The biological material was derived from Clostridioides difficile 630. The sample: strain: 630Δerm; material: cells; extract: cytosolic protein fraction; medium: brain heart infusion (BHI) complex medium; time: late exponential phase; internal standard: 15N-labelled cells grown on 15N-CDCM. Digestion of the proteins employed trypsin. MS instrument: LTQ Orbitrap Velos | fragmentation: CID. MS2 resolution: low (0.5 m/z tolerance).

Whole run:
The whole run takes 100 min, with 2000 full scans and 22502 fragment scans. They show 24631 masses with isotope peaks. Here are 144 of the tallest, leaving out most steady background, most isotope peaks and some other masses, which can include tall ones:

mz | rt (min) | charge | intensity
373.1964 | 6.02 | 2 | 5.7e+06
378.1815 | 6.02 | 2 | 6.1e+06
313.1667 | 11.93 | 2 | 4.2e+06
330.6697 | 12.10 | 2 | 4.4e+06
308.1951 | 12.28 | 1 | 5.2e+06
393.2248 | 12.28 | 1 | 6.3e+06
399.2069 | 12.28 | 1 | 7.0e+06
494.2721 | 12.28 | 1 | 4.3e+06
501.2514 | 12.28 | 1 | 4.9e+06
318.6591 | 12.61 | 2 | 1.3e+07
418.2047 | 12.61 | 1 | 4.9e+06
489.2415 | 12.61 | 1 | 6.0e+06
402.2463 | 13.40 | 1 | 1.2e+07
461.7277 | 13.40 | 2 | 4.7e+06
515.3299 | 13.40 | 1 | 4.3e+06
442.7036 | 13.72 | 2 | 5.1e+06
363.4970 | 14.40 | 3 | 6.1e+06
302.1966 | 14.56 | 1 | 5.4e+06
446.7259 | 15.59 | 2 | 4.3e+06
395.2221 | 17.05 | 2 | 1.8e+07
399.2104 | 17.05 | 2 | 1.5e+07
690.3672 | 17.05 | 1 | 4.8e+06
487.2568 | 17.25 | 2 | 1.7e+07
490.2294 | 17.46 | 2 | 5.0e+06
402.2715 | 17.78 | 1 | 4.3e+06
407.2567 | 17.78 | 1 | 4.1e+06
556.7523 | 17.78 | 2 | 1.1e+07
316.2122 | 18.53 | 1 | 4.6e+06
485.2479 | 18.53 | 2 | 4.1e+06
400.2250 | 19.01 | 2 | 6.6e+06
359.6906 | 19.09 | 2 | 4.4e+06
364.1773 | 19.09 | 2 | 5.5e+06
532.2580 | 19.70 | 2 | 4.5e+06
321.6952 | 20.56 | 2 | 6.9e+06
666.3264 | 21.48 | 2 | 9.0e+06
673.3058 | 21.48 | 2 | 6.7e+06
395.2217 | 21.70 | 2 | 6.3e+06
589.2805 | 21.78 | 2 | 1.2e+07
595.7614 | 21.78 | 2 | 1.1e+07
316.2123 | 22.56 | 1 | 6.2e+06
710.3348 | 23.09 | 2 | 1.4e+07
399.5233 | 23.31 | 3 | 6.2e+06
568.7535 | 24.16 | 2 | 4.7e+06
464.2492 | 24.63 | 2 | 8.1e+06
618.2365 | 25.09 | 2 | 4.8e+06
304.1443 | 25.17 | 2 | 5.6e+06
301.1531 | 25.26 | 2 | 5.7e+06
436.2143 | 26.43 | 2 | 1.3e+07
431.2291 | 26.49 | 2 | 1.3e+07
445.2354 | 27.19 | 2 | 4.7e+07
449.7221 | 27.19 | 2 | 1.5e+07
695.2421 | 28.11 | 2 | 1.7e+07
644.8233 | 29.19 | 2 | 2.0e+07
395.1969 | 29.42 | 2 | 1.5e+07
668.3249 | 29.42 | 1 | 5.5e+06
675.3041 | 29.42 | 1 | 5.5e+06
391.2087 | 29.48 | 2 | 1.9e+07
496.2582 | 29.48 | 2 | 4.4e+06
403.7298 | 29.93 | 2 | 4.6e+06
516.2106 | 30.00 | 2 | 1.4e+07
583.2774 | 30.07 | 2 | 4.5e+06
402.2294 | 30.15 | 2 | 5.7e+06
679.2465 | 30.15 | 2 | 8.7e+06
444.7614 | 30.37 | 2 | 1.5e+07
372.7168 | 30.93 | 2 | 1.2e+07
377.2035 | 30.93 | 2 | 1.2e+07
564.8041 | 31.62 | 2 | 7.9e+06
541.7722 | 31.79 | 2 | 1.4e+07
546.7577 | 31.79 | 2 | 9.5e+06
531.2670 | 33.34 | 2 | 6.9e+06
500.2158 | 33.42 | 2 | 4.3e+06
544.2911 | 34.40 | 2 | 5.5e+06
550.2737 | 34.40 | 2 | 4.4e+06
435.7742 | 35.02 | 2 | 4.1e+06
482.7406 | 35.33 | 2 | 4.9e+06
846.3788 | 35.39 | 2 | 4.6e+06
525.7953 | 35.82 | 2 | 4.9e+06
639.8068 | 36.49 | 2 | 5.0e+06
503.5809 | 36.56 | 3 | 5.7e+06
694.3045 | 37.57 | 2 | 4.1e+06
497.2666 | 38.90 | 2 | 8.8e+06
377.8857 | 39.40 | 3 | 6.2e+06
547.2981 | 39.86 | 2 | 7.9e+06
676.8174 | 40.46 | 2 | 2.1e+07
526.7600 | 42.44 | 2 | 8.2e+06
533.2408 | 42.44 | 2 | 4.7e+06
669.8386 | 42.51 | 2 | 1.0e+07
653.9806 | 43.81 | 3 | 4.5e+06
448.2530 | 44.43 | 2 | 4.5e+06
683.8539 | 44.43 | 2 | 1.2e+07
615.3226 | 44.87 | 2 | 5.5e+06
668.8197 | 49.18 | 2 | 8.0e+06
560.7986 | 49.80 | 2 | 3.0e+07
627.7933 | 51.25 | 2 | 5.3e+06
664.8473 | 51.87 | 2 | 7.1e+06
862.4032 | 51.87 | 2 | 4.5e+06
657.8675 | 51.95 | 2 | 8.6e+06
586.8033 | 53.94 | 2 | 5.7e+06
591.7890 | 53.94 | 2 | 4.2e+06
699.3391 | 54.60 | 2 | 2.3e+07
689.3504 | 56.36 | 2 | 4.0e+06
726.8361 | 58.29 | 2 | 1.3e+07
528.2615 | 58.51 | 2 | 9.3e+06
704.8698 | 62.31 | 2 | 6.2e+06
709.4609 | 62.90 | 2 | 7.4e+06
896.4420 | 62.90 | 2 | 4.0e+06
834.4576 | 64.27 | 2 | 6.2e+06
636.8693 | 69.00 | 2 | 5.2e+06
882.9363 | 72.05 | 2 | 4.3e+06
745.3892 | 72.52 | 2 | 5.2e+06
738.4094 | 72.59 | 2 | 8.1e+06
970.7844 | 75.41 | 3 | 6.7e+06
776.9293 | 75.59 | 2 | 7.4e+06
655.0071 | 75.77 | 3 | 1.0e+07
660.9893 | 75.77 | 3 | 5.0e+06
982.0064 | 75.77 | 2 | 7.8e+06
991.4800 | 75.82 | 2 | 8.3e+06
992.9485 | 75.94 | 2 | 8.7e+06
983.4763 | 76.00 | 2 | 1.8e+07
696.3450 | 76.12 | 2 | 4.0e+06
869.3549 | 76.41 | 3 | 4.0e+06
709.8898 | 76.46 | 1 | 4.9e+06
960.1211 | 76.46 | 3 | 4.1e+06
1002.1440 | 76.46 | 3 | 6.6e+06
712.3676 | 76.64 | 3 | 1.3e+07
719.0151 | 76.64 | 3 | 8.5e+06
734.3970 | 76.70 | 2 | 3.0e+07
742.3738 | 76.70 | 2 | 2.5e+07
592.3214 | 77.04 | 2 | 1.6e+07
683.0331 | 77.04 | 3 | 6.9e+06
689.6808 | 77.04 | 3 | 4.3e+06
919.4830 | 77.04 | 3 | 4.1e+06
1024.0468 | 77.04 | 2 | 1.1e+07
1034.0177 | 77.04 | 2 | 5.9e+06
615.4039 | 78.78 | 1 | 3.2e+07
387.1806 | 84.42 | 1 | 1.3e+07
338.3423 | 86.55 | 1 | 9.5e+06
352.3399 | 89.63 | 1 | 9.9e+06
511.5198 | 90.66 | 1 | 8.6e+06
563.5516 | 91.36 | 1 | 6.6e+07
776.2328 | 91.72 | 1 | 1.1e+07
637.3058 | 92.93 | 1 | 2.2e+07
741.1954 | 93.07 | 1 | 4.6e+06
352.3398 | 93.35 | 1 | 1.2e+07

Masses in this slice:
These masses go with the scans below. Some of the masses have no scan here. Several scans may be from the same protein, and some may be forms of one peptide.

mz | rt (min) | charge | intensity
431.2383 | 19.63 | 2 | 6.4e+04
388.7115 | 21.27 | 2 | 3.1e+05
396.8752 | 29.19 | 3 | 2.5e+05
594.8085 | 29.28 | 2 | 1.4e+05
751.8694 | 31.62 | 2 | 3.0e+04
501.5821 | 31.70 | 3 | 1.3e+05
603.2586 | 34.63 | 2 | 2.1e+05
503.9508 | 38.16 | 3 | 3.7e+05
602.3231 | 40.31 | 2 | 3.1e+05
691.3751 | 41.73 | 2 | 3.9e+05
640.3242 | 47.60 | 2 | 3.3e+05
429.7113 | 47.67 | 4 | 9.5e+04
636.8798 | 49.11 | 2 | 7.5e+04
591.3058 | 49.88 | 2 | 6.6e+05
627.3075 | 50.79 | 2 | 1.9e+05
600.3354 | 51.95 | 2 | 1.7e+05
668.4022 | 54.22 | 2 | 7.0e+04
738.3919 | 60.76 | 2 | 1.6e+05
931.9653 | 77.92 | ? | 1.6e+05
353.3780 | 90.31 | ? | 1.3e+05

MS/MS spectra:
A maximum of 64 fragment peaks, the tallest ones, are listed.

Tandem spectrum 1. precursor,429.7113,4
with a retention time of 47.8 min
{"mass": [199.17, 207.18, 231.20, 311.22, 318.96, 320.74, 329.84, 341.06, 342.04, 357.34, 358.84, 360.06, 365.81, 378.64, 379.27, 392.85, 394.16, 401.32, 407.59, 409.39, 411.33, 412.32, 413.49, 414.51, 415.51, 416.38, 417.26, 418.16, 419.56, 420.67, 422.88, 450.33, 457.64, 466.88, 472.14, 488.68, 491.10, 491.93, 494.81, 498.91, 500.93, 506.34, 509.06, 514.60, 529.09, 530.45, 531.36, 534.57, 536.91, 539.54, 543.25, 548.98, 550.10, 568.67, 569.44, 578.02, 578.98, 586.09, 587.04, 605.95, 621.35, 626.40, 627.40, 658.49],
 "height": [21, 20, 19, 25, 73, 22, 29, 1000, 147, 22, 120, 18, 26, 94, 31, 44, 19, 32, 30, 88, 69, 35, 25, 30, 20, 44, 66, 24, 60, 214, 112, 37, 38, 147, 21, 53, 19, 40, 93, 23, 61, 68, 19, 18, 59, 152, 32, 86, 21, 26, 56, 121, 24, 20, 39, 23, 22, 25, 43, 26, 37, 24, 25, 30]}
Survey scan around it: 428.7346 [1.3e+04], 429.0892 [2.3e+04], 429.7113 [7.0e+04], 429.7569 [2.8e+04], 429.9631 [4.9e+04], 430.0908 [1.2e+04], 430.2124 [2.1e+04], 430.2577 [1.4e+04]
Possible sequences: {"AYRDDYDTPISSGKK": 0.99}
Source protein: Glutamate synthase (aspB1, Q18C58)
What each peak is: y7++ = 358.84 | y8++ = 409.39 | y9++ = 466.88 | y13+++ = 494.81 | b5 = 621.35

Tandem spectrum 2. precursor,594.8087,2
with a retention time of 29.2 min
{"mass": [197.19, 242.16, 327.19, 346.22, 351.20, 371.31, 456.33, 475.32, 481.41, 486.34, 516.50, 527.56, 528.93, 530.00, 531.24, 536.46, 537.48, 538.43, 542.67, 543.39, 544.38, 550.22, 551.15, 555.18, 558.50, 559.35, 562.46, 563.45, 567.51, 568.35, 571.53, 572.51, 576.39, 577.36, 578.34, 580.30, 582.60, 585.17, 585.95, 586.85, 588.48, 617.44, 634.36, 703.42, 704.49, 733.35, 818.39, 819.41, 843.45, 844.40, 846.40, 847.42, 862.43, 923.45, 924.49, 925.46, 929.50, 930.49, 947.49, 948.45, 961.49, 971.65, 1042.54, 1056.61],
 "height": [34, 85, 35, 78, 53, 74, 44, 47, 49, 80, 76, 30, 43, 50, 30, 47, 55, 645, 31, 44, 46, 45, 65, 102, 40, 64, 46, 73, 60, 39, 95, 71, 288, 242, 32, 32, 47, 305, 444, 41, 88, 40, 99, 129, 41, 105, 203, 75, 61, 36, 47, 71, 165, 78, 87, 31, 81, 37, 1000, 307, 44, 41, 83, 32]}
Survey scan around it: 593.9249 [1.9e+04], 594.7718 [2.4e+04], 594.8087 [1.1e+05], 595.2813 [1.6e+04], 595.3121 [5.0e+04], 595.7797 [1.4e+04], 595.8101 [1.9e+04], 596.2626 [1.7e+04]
Possible sequences: {"IKEDDIEGAAK": 0.99}
Source protein: Glutamate synthase (aspB1, Q18C58)
What each peak is: y4 = 346.22 | y5 = 475.32 | y6 = 588.48 | y7 = 703.42 | y8 = 818.39 | y9 = 947.49 | y10++ = 538.43 | b2 = 242.16 | b3 = 371.31 | b4 = 486.34 | b7 = 843.45 | b9 = 971.65 | b10 = 1042.54 | y9-H2O = 929.50 | prec-H2O++ = 585.95 | y7 isotope = 704.49 | y8 isotope = 819.41 | b7 isotope = 844.40 | y9 isotope = 948.45

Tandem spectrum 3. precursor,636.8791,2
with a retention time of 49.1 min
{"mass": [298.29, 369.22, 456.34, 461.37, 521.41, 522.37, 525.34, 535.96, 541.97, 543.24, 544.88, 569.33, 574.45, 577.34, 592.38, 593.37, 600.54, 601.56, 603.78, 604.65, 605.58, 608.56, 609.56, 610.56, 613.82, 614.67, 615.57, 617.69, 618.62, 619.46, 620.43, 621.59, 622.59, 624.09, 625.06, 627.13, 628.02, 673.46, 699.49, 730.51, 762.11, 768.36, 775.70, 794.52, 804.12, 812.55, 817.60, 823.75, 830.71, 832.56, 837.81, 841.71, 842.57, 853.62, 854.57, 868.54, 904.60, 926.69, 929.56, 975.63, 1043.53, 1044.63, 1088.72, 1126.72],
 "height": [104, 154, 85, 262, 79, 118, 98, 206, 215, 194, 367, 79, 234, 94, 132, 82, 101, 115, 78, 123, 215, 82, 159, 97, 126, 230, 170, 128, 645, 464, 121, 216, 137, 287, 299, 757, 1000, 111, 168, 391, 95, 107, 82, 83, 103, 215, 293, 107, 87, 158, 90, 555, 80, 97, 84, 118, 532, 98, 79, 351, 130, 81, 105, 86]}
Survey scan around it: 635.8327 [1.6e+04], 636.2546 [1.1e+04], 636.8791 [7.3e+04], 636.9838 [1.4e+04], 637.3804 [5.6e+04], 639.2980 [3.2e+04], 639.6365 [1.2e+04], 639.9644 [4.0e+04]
Possible sequences: {"ALLASSGVLNTVK": 0.99}
Source protein: Dihydrolipoyl dehydrogenase (CD630_07230, Q189R5)
What each peak is: y4 = 461.37 | y5 = 574.45 | y6 = 673.46 | y7 = 730.51 | y8 = 817.60 | y9 = 904.60 | y10 = 975.63 | y11 = 1088.72 | y11++ = 544.88 | y12++ = 601.56 | b3 = 298.29 | b4 = 369.22 | b5 = 456.34 | b7 = 600.54 | b8 = 699.49 | b9 = 812.55 | b10 = 926.69 | b12 = 1126.72 | b6-H2O = 525.34 | b9-H2O = 794.52 | prec-H2O++ = 628.02

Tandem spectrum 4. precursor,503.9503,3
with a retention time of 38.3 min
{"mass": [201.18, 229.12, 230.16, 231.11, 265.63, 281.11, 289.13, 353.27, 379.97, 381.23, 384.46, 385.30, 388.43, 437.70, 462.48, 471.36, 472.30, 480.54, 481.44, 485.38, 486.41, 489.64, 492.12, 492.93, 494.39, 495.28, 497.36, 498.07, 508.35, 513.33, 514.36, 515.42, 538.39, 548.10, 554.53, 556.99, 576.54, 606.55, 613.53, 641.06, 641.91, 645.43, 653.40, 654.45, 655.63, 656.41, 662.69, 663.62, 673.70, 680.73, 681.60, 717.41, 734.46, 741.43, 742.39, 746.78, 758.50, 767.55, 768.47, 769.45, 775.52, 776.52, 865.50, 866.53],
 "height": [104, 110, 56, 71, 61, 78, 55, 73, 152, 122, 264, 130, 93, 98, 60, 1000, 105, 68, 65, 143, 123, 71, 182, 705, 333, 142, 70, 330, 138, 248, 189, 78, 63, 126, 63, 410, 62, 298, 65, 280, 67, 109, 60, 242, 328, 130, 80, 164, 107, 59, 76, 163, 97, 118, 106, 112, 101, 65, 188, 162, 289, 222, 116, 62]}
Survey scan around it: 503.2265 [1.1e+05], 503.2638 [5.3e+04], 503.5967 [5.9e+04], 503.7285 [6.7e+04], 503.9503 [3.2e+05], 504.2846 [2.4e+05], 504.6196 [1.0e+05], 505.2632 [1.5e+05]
Possible sequences: {"QAVVQPEIDNIRK": 0.99}
Source protein: Glutamate synthase (aspB1, Q18C58)
What each peak is: y4++ = 265.63 | y5 = 645.43 | y6 = 758.50 | y6++ = 379.97 | y8++ = 492.93 | y9++ = 556.99 | y10++ = 606.55 | y11++ = 655.63 | b8 = 865.50 | y4-NH3 = 513.33 | b3-H2O = 281.11 | b4-NH3 = 381.23 | b5-H2O = 508.35 | b10++ or y9-H2O++ = 548.10 | prec-H2O+++ = 498.07 | b8 isotope = 866.53

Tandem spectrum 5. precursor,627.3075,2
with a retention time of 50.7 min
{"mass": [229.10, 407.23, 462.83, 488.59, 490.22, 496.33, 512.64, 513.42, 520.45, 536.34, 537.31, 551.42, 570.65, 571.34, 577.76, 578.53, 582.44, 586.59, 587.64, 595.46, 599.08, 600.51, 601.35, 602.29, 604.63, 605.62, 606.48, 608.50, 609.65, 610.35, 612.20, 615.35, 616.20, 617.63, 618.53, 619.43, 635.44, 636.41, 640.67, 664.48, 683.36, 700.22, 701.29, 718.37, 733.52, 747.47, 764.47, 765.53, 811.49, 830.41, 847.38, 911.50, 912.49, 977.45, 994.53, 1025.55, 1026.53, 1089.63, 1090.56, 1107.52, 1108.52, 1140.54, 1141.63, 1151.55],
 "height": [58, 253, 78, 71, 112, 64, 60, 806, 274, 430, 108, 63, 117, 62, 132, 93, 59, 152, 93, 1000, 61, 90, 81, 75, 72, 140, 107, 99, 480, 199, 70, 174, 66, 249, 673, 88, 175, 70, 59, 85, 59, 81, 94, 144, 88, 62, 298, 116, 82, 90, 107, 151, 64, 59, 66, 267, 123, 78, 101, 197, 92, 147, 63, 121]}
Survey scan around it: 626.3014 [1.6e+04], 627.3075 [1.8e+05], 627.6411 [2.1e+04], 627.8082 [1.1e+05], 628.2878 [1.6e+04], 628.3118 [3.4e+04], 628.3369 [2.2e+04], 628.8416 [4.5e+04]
Possible sequences: {"LDNM[+15.9949]EVEFLK": 0.99}
Source protein: Ribonuclease J (rnj, Q18BF6)
What each peak is: y3 = 407.23 | y4 = 536.34 | y5 = 635.44 | y6 = 764.47 | y7 = 911.50 | y8 = 1025.55 | y8++ = 513.42 | y9 = 1140.54 | b2 = 229.10 | b4 = 490.22 | b6 = 718.37 | b7 = 847.38 | b8 = 994.53 | b9 = 1107.52 | y6-NH3 = 747.47 | b6-NH3 = 701.29 | b7-NH3 = 830.41 | b8-NH3 = 977.45 | b9-H2O = 1089.63 | b9-NH3 = 1090.56 | prec-H2O++ = 618.53 | y4 isotope = 537.31 | y5 isotope = 636.41 | y6 isotope = 765.53 | y7 isotope = 912.49 | y8 isotope = 1026.53 | b9 isotope = 1108.52 | y9 isotope = 1141.63

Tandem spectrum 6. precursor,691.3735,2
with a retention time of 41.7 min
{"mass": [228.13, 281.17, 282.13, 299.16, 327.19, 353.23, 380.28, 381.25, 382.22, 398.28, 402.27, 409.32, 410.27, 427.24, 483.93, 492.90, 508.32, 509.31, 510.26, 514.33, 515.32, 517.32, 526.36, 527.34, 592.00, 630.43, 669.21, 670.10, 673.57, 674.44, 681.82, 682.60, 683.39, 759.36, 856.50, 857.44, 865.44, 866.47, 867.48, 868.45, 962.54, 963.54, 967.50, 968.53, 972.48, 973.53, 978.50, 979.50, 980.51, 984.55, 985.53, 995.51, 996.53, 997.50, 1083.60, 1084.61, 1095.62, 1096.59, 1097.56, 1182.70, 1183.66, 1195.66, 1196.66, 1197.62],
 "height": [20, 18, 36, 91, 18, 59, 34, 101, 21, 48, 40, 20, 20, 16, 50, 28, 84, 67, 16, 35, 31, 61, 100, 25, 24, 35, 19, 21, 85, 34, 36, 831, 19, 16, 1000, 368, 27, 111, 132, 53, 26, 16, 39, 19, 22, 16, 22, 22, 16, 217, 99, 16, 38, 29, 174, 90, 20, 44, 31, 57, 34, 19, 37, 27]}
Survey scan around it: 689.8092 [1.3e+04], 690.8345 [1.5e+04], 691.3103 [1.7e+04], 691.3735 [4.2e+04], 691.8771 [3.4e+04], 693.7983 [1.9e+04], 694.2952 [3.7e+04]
Compared with scan 4, this peptide measures about 128.10 Da lighter. Recurring here: scan 4's b8. Shifted by that mass, divided by the ion's charge: that scan's y5 to 517.32 (y4 here), y6 to 630.43 (y5 here), y9++ to 492.90 (y8++ here), y11++ to 592.00 (y10++ here).
Possible sequences: {"QAVVQPEIDNIR": 0.99}
Source protein: Glutamate synthase (aspB1, Q18C58)
What each peak is: y3 = 402.27 | y4 = 517.32 | y5 = 630.43 | y7 = 856.50 | y8 = 984.55 | y8++ = 492.90 | y9 = 1083.60 | y10 = 1182.70 | y10++ = 592.00 | b3 = 299.16 | b4 = 398.28 | b5 = 526.36 | b8 = 865.44 | y8-NH3 = 967.50 | b3-H2O = 281.17 | b3-NH3 = 282.13 | b4-NH3 = 381.25 | b5-H2O = 508.32 | b9-H2O = 962.54 | prec-H2O++ = 682.60 | b4-NH3 isotope = 382.22 | b5 isotope = 527.34 | y7 isotope = 857.44 | y8-NH3 isotope = 968.53 | y8 isotope = 985.53 | y9 isotope = 1084.61 | y10 isotope = 1183.66

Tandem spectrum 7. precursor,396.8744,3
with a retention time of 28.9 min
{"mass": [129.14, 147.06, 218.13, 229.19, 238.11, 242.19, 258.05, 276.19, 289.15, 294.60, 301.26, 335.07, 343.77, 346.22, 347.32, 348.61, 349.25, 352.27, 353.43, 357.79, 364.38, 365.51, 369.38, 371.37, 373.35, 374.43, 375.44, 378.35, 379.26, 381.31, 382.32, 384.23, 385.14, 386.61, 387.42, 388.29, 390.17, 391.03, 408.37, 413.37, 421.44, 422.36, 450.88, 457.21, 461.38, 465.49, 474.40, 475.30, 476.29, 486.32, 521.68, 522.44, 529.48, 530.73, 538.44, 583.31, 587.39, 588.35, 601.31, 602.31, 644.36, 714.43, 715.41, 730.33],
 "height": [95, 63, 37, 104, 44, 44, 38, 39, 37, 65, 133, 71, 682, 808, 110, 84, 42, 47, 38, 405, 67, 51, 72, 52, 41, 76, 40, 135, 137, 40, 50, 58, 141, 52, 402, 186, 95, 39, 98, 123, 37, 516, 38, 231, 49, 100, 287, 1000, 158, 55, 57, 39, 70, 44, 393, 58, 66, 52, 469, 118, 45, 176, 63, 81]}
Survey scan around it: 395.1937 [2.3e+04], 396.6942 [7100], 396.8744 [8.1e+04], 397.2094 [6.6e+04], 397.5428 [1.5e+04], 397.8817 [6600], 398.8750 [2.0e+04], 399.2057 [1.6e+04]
The same neutral mass as scan 2, at another charge and at about the same time. Shared peaks include that scan's b2, b3, y4, y5 and y10++.
Possible sequences: {"IKEDDIEGAAK": 0.99}
Source protein: Glutamate synthase (aspB1, Q18C58)
What each peak is: y1 = 147.06 | y2 = 218.13 | y3 = 289.15 | y4 = 346.22 | y5 = 475.30 | y5++ = 238.11 | y7++ = 352.27 | y9++ = 474.40 | y10++ = 538.44 | b2 = 242.19 | b3 = 371.37 | b5 = 601.31 | b5++ = 301.26 | b6 = 714.43 | b6++ = 357.79 | b7++ = 422.36 | b8++ = 450.88 | y1-H2O = 129.14 | y5-H2O++ = 229.19 | y9-H2O++ = 465.49 | b7-H2O++ = 413.37 | y5 isotope = 476.29 | b5 isotope = 602.31 | b6 isotope = 715.41

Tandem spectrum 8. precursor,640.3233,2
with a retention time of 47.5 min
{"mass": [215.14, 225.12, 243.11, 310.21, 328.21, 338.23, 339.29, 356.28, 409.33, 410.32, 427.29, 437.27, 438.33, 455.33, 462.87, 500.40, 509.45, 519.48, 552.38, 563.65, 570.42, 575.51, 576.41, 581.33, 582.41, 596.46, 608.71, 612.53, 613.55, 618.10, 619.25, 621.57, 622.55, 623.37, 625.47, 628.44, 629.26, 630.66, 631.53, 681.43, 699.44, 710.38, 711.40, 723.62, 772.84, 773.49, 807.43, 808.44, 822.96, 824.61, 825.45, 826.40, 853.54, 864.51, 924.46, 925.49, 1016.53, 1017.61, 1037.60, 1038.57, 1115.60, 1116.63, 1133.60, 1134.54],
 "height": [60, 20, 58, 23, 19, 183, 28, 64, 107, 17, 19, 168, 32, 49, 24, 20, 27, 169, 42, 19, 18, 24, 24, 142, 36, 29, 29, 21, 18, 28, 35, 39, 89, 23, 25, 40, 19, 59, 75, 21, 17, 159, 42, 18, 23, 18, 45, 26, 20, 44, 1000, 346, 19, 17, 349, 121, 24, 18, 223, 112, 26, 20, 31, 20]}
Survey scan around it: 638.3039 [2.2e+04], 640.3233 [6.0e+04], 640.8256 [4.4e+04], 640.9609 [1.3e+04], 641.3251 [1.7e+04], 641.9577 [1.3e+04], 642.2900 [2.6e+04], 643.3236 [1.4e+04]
Possible sequences: {"EILVDEN[+0.9840]GYVK": 0.95}
Source protein: Glutamate synthase (aspB1, Q18C58)
What each peak is: y3 = 409.33 | y5 = 581.33 | y6 = 710.38 | y7 = 825.45 | y8 = 924.46 | y8++ = 462.87 | y9 = 1037.60 | y9++ = 519.48 | b2 = 243.11 | b3 = 356.28 | b4 = 455.33 | b6 = 699.44 | y7-H2O = 807.43 | b2-H2O = 225.12 | b3-H2O = 338.23 | b4-H2O = 437.27 | b5-H2O = 552.38 | b6-H2O = 681.43 | b9-H2O = 1016.53 | b10-H2O = 1115.60 | a2 = 215.14 | prec-H2O++ = 631.53 | y3 isotope = 410.32 | y5 isotope = 582.41 | y6 isotope = 711.40 | y7 isotope = 826.40 | y8 isotope = 925.49 | b9-H2O isotope = 1017.61 | y9 isotope = 1038.57

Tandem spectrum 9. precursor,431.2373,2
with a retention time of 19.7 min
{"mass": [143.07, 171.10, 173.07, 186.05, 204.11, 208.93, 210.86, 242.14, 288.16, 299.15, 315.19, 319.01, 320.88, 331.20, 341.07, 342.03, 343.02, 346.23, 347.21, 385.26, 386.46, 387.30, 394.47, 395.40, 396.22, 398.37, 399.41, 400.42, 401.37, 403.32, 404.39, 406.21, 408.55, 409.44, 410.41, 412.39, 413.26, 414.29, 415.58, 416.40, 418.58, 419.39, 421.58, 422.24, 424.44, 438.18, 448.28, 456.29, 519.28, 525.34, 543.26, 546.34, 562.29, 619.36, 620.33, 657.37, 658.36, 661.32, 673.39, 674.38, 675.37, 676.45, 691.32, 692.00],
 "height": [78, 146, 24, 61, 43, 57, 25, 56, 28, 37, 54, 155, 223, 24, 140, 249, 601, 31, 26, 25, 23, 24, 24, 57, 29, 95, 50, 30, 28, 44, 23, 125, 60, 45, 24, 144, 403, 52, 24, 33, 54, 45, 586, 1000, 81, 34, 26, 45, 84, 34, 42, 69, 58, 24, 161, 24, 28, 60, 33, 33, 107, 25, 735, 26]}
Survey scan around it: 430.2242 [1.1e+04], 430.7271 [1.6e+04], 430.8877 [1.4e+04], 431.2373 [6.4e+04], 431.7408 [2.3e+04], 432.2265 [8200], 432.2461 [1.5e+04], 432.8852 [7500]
Possible sequences: {"AVATLSN[+0.9840]GK": 0.99}
Source protein: Dihydrolipoyl dehydrogenase (CD630_07230, Q189R5)
What each peak is: y2 = 204.11 | y3 = 319.01 | y4 = 406.21 | y5 = 519.28 | y6 = 620.33 | y7 = 691.32 | b2 = 171.10 | b3 = 242.14 | b5 = 456.29 | b6 = 543.26 | b7 = 658.36 | y7-H2O = 673.39 | b6-H2O = 525.34 | a2 = 143.07 | prec-H2O++ = 422.24

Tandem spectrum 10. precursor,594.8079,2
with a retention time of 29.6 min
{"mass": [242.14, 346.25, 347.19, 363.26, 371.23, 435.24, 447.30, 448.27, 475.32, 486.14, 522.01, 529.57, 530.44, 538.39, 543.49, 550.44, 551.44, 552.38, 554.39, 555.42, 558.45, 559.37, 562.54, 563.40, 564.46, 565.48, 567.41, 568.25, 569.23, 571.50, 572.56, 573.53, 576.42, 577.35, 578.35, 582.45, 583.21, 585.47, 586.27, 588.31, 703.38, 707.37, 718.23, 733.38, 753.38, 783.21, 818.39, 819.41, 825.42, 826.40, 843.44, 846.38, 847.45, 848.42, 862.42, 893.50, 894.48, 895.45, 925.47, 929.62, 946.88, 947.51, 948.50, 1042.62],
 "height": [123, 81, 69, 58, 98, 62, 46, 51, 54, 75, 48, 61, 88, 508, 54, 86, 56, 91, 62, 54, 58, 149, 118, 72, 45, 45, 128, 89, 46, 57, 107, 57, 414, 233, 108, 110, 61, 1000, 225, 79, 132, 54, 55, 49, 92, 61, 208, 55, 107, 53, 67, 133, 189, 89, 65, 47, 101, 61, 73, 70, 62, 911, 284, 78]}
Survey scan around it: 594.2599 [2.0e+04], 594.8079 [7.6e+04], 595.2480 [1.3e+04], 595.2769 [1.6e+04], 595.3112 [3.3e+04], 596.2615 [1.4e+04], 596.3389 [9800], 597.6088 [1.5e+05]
The same neutral mass as scan 7, at another charge. Shared peaks include that scan's b2, b3, y4, y5 and y10++.
Possible sequences: {"IKEDDIEGAAK": 0.99}
Source protein: Glutamate synthase (aspB1, Q18C58)
What each peak is: y4 = 346.25 | y5 = 475.32 | y6 = 588.31 | y7 = 703.38 | y8 = 818.39 | y9 = 947.51 | y10++ = 538.39 | b2 = 242.14 | b3 = 371.23 | b7 = 843.44 | b10 = 1042.62 | b7-H2O = 825.42 | prec-H2O++ = 585.47 | y8 isotope = 819.41 | y9 isotope = 948.50

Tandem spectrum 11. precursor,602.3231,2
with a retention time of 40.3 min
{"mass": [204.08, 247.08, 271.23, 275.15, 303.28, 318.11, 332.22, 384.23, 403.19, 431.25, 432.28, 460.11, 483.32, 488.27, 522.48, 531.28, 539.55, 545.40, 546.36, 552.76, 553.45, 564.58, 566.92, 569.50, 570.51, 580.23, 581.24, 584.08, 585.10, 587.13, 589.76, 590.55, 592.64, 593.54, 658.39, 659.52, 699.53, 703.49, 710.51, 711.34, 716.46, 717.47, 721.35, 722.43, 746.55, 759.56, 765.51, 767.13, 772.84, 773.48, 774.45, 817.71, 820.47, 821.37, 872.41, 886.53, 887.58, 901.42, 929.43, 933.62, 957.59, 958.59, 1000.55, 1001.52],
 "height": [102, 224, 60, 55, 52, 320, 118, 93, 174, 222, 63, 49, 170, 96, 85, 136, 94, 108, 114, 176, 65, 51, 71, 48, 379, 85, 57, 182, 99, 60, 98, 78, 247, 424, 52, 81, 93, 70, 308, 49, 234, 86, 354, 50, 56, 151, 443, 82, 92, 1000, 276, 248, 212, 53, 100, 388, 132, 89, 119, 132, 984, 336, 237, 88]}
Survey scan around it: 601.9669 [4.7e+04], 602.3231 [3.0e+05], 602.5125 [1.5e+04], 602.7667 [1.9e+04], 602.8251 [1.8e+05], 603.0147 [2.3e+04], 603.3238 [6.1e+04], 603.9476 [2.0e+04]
Possible sequences: {"VM[+15.9949]ALGGLNEVGK": 0.99}
Source protein: Ribonuclease J (rnj, Q18BF6)
What each peak is: y2 = 204.08 | y3 = 303.28 | y4 = 432.28 | y5 = 546.36 | y6 = 659.52 | y7 = 716.46 | y8 = 773.48 | y9 = 886.53 | y10 = 957.59 | y11++ = 552.76 | b2 = 247.08 | b3 = 318.11 | b4 = 431.25 | b5 = 488.27 | b6 = 545.40 | b7 = 658.39 | b9 = 901.42 | b10 = 1000.55 | a4 = 403.19 | prec-H2O++ = 593.54 | y7 isotope = 717.47 | y8 isotope = 774.45 | y9 isotope = 887.58 | y10 isotope = 958.59 | b10 isotope = 1001.52

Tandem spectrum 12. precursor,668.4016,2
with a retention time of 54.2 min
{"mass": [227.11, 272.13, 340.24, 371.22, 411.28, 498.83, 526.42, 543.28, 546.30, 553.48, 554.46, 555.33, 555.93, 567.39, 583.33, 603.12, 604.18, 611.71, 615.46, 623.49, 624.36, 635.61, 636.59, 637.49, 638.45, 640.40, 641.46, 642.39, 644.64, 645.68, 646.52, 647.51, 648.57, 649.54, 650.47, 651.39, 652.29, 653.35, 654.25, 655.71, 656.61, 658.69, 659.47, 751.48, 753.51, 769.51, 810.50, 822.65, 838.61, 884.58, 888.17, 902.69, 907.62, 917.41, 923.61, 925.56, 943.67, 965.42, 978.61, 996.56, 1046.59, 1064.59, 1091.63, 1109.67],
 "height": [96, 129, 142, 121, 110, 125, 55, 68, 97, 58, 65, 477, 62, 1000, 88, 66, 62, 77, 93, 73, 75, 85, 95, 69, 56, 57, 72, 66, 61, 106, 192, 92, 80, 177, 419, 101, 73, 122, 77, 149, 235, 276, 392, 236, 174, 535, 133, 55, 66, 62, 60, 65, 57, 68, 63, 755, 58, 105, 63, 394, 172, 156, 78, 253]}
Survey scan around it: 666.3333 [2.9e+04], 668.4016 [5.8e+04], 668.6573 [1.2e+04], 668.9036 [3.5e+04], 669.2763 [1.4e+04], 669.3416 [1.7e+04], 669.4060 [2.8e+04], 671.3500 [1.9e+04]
Possible sequences: {"IILAN[+0.9840]GSVPVVPR": 0.99}
Source protein: Dihydrolipoyl dehydrogenase (CD630_07230, Q189R5)
What each peak is: y2 = 272.13 | y3 = 371.22 | y5 = 567.39 | y7 = 753.51 | y8 = 810.50 | y9 = 925.56 | y10 = 996.56 | y10++ = 498.83 | y11 = 1109.67 | y11++ = 555.33 | b2 = 227.11 | b3 = 340.24 | b4 = 411.28 | b5 = 526.42 | b6 = 583.33 | b8 = 769.51 | b11 = 1064.59 | y9-H2O = 907.62 | y10-H2O = 978.61 | y11-H2O = 1091.63 | y11-H2O++ = 546.30 | b7-NH3 = 653.35 | b8-H2O = 751.48 | b11-H2O = 1046.59 | a9 = 838.61 | prec-H2O++ = 659.47

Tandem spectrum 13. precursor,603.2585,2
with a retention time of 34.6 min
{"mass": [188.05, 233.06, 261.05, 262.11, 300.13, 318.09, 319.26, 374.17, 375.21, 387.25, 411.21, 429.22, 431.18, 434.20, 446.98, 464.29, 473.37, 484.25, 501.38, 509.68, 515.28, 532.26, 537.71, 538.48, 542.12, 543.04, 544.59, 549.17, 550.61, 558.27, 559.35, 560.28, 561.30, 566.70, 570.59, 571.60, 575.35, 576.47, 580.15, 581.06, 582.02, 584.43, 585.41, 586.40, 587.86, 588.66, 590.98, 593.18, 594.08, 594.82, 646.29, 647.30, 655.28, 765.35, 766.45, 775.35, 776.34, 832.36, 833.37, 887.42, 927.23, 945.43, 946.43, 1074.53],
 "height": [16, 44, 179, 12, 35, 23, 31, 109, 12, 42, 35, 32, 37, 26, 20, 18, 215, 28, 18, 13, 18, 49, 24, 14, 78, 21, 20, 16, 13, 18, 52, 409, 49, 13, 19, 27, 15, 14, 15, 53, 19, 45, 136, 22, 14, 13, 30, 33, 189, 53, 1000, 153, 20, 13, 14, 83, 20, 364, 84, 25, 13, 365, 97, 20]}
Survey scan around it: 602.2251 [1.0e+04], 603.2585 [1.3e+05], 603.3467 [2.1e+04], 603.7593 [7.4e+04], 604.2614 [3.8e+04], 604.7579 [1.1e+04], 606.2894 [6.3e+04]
Possible sequences: {"MELGEPDDSGR": 0.99}
Source protein: Glutamate synthase (aspB1, Q18C58)
What each peak is: y3 = 319.26 | y4 = 434.20 | y6 = 646.29 | y7 = 775.35 | y8 = 832.36 | y9 = 945.43 | y9++ = 473.37 | y10++ = 537.71 | b2 = 261.05 | b3 = 374.17 | b4 = 431.18 | b5 = 560.28 | b8 = 887.42 | a2 = 233.06 | prec-H2O++ = 594.08 | b3 isotope = 375.21 | b5 isotope = 561.30 | y6 isotope = 647.30 | y7 isotope = 776.34 | y8 isotope = 833.37 | y9 isotope = 946.43

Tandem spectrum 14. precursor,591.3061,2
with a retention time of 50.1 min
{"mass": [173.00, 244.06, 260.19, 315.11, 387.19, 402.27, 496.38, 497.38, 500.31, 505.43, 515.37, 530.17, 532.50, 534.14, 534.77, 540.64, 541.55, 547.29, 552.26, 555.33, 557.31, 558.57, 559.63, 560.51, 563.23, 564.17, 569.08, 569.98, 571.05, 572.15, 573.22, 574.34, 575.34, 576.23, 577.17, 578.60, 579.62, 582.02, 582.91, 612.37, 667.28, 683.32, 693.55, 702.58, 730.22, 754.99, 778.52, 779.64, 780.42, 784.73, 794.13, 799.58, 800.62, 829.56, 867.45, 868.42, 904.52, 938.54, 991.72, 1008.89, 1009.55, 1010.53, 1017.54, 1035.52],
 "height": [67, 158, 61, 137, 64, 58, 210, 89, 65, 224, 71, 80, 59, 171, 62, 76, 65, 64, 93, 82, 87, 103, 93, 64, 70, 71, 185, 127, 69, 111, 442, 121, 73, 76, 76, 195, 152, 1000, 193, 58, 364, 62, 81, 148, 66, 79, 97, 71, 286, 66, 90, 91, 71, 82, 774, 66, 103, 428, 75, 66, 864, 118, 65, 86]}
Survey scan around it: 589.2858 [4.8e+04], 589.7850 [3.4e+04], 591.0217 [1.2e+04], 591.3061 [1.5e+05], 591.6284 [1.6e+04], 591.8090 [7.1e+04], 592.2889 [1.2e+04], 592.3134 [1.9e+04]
Possible sequences: {"TAAASIDEYLK": 0.99}
Source protein: Glutamate synthase (aspB1, Q18C58)
What each peak is: y2 = 260.19 | y4 = 552.26 | y5 = 667.28 | y6 = 780.42 | y7 = 867.45 | y8 = 938.54 | y9 = 1009.55 | y9++ = 505.43 | b2 = 173.00 | b3 = 244.06 | b4 = 315.11 | b5 = 402.27 | b6 = 515.37 | b10 = 1035.52 | y9-H2O++ = 496.38 | b7-H2O = 612.37 | b9-H2O = 904.52 | b10-H2O = 1017.54 | prec-H2O++ = 582.02 | y7 isotope = 868.42 | y9 isotope = 1010.53

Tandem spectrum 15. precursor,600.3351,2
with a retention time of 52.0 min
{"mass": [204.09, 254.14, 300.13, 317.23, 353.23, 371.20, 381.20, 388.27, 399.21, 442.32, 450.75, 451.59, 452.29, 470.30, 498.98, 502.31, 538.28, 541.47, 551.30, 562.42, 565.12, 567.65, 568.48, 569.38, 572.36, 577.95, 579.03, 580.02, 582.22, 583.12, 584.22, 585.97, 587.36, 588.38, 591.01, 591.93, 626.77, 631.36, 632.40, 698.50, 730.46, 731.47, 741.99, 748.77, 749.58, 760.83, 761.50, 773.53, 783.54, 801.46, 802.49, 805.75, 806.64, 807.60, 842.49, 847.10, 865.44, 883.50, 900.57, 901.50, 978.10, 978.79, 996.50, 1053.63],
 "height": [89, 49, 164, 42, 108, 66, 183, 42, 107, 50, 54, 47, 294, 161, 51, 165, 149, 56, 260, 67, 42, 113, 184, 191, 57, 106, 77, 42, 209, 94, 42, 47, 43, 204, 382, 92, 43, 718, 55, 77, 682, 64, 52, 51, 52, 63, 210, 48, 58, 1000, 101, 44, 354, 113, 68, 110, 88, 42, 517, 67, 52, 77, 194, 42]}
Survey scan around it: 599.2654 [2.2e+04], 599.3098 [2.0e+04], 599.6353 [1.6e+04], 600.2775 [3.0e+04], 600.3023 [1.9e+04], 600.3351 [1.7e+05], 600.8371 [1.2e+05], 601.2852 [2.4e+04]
Possible sequences: {"EGIVAVENALGK": 0.99}
Source protein: Dihydrolipoyl dehydrogenase (CD630_07230, Q189R5)
What each peak is: y2 = 204.09 | y3 = 317.23 | y4 = 388.27 | y5 = 502.31 | y6 = 631.36 | y7 = 730.46 | y8 = 801.46 | y9 = 900.57 | y9++ = 450.75 | b3 = 300.13 | b4 = 399.21 | b5 = 470.30 | b6 = 569.38 | b7 = 698.50 | b10 = 996.50 | y8-H2O = 783.54 | b4-H2O = 381.20 | b5-H2O = 452.29 | b6-H2O = 551.30 | b9-H2O = 865.44 | a5 = 442.32 | prec-H2O++ = 591.01 | y6 isotope = 632.40 | y7 isotope = 731.47 | y8 isotope = 802.49 | y9 isotope = 901.50

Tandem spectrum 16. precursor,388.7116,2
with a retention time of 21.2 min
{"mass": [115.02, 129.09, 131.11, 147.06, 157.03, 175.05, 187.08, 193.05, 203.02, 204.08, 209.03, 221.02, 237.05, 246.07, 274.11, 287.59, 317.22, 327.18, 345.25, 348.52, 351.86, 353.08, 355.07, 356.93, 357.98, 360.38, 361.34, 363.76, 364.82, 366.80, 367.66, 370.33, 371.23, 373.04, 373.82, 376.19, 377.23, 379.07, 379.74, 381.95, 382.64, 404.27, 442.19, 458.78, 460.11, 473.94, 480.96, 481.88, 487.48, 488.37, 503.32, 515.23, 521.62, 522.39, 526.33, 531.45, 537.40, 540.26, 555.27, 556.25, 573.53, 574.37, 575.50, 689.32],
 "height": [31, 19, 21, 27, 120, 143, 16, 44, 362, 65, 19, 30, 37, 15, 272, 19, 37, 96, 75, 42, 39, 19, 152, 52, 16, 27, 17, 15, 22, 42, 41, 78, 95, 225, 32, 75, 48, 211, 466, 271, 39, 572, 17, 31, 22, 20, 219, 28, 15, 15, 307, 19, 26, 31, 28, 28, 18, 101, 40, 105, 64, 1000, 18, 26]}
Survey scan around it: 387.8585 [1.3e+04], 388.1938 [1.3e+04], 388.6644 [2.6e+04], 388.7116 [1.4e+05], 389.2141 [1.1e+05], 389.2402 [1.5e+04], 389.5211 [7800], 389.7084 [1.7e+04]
Possible sequences: {"SDAVSIGK": 0.99}
Source protein: Glutamate synthase (aspB1, Q18C58)
What each peak is: y1 = 147.06 | y3 = 317.22 | y4 = 404.27 | y5 = 503.32 | y6 = 574.37 | y7 = 689.32 | b2 = 203.02 | b3 = 274.11 | b4 = 373.04 | b5 = 460.11 | b4-H2O = 355.07 | b6-H2O = 555.27 | a2 = 175.05 | y6-H2O or b6-NH3 = 556.25 | prec-H2O++ = 379.74 | y6 isotope = 575.50

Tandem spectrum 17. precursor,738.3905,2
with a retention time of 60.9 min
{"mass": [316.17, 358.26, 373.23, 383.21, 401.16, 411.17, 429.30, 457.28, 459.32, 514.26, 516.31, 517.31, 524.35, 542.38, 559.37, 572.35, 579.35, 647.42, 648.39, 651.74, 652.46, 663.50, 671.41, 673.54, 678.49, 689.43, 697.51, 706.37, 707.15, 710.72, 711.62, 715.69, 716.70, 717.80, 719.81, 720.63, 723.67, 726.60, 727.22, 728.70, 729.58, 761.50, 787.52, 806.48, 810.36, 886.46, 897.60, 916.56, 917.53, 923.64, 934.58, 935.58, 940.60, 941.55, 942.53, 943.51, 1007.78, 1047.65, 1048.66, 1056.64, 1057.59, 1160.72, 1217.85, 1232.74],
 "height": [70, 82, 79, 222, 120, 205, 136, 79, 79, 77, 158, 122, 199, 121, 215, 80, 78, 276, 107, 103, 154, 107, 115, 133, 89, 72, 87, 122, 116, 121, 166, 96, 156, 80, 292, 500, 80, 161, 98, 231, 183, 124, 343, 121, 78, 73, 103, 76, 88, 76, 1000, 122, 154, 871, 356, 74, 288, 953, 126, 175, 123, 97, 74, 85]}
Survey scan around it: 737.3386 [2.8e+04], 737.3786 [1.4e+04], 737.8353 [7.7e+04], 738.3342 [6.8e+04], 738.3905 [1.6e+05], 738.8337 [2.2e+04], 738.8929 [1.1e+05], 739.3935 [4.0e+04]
Possible sequences: {"EEGIIFNTLTNPK": 0.99}
Source protein: Glutamate synthase (aspB1, Q18C58)
What each peak is: y3 = 358.26 | y4 = 459.32 | y5 = 572.35 | y6 = 673.54 | y7 = 787.52 | y8 = 934.58 | y9 = 1047.65 | y10 = 1160.72 | y11 = 1217.85 | b3 = 316.17 | b4 = 429.30 | b5 = 542.38 | b6 = 689.43 | b11 = 1232.74 | y8-H2O = 916.56 | y8-NH3 = 917.53 | b4-H2O = 411.17 | b5-H2O = 524.35 | b6-H2O = 671.41 | b8-H2O = 886.46 | a5 = 514.26 | y8 isotope = 935.58 | y9 isotope = 1048.66

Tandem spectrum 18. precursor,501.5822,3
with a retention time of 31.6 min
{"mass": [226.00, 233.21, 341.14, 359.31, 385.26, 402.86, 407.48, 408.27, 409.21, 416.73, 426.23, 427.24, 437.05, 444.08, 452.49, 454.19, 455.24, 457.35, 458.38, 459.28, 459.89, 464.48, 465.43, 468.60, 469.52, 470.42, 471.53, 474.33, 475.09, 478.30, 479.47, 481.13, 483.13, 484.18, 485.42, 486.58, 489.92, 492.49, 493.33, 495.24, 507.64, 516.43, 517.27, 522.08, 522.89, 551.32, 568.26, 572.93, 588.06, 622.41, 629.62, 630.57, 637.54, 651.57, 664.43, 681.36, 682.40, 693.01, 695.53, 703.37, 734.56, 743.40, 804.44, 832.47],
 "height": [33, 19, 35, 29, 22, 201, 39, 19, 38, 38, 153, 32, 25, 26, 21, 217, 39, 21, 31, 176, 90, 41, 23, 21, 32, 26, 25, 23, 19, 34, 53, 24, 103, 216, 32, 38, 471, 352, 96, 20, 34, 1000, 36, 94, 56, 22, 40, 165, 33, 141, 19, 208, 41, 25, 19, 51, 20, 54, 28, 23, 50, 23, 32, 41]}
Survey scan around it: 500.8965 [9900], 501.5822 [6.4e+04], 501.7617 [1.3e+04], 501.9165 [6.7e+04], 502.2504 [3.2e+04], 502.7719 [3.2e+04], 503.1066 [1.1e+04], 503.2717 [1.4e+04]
Possible sequences: {"ENDINLSDTEPKK": 0.90}
Source protein: Glutamate synthase (aspB1, Q18C58)
What each peak is: y7 = 804.44 | y7++ = 402.86 | y8++ = 459.28 | y9++ = 516.43 | y10++ = 572.93 | y11++ = 630.57 | y4-NH3 = 484.18 | b4-H2O = 454.19 | b5-H2O = 568.26 | b9-H2O++ = 492.49

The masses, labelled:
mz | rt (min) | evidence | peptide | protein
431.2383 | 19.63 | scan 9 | AVATLSN[+0.9840]GK | Dihydrolipoyl dehydrogenase (Q189R5)
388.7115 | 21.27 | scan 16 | SDAVSIGK | aspB1
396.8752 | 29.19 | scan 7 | IKEDDIEGAAK | aspB1
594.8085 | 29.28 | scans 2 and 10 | IKEDDIEGAAK | aspB1
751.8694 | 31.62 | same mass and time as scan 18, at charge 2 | ENDINLSDTEPKK | aspB1
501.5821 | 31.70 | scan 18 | ENDINLSDTEPKK | aspB1
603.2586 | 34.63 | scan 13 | MELGEPDDSGR | aspB1
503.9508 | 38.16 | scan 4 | QAVVQPEIDNIRK | aspB1
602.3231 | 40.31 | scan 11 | VM[+15.9949]ALGGLNEVGK | rnj
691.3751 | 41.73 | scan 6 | QAVVQPEIDNIR | aspB1
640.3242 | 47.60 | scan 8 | EILVDEN[+0.9840]GYVK | aspB1
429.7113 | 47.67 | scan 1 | AYRDDYDTPISSGKK | aspB1
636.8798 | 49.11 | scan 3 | ALLASSGVLNTVK | Dihydrolipoyl dehydrogenase (Q189R5)
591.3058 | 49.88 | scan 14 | TAAASIDEYLK | aspB1
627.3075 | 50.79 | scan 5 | LDNM[+15.9949]EVEFLK | rnj
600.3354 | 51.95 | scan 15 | EGIVAVENALGK | Dihydrolipoyl dehydrogenase (Q189R5)
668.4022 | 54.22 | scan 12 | IILAN[+0.9840]GSVPVVPR | Dihydrolipoyl dehydrogenase (Q189R5)
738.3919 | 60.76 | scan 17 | EEGIIFNTLTNPK | aspB1
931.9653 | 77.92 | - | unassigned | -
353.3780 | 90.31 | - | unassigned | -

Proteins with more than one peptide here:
- Scans 1, 2, 4, 6, 7, 8, 10, 13, 14, 16, 17 and 18: 10 peptides of Glutamate synthase (aspB1, Q18C58). These scans cover residues 66-76, 108-115, 126-138, 190-202, 268-282, 329-352, 359-369 and 449-459 of its 464 residues.
- Scans 3, 9, 12 and 15: 4 peptides of Dihydrolipoyl dehydrogenase (CD630_07230, Q189R5). These scans cover residues 48-60, 136-148, 244-252 and 318-329 of its 461 residues.
- Scans 5 and 11: 2 peptides of Ribonuclease J (rnj, Q18BF6). These scans cover residues 13-24 and 131-140 of its 558 residues.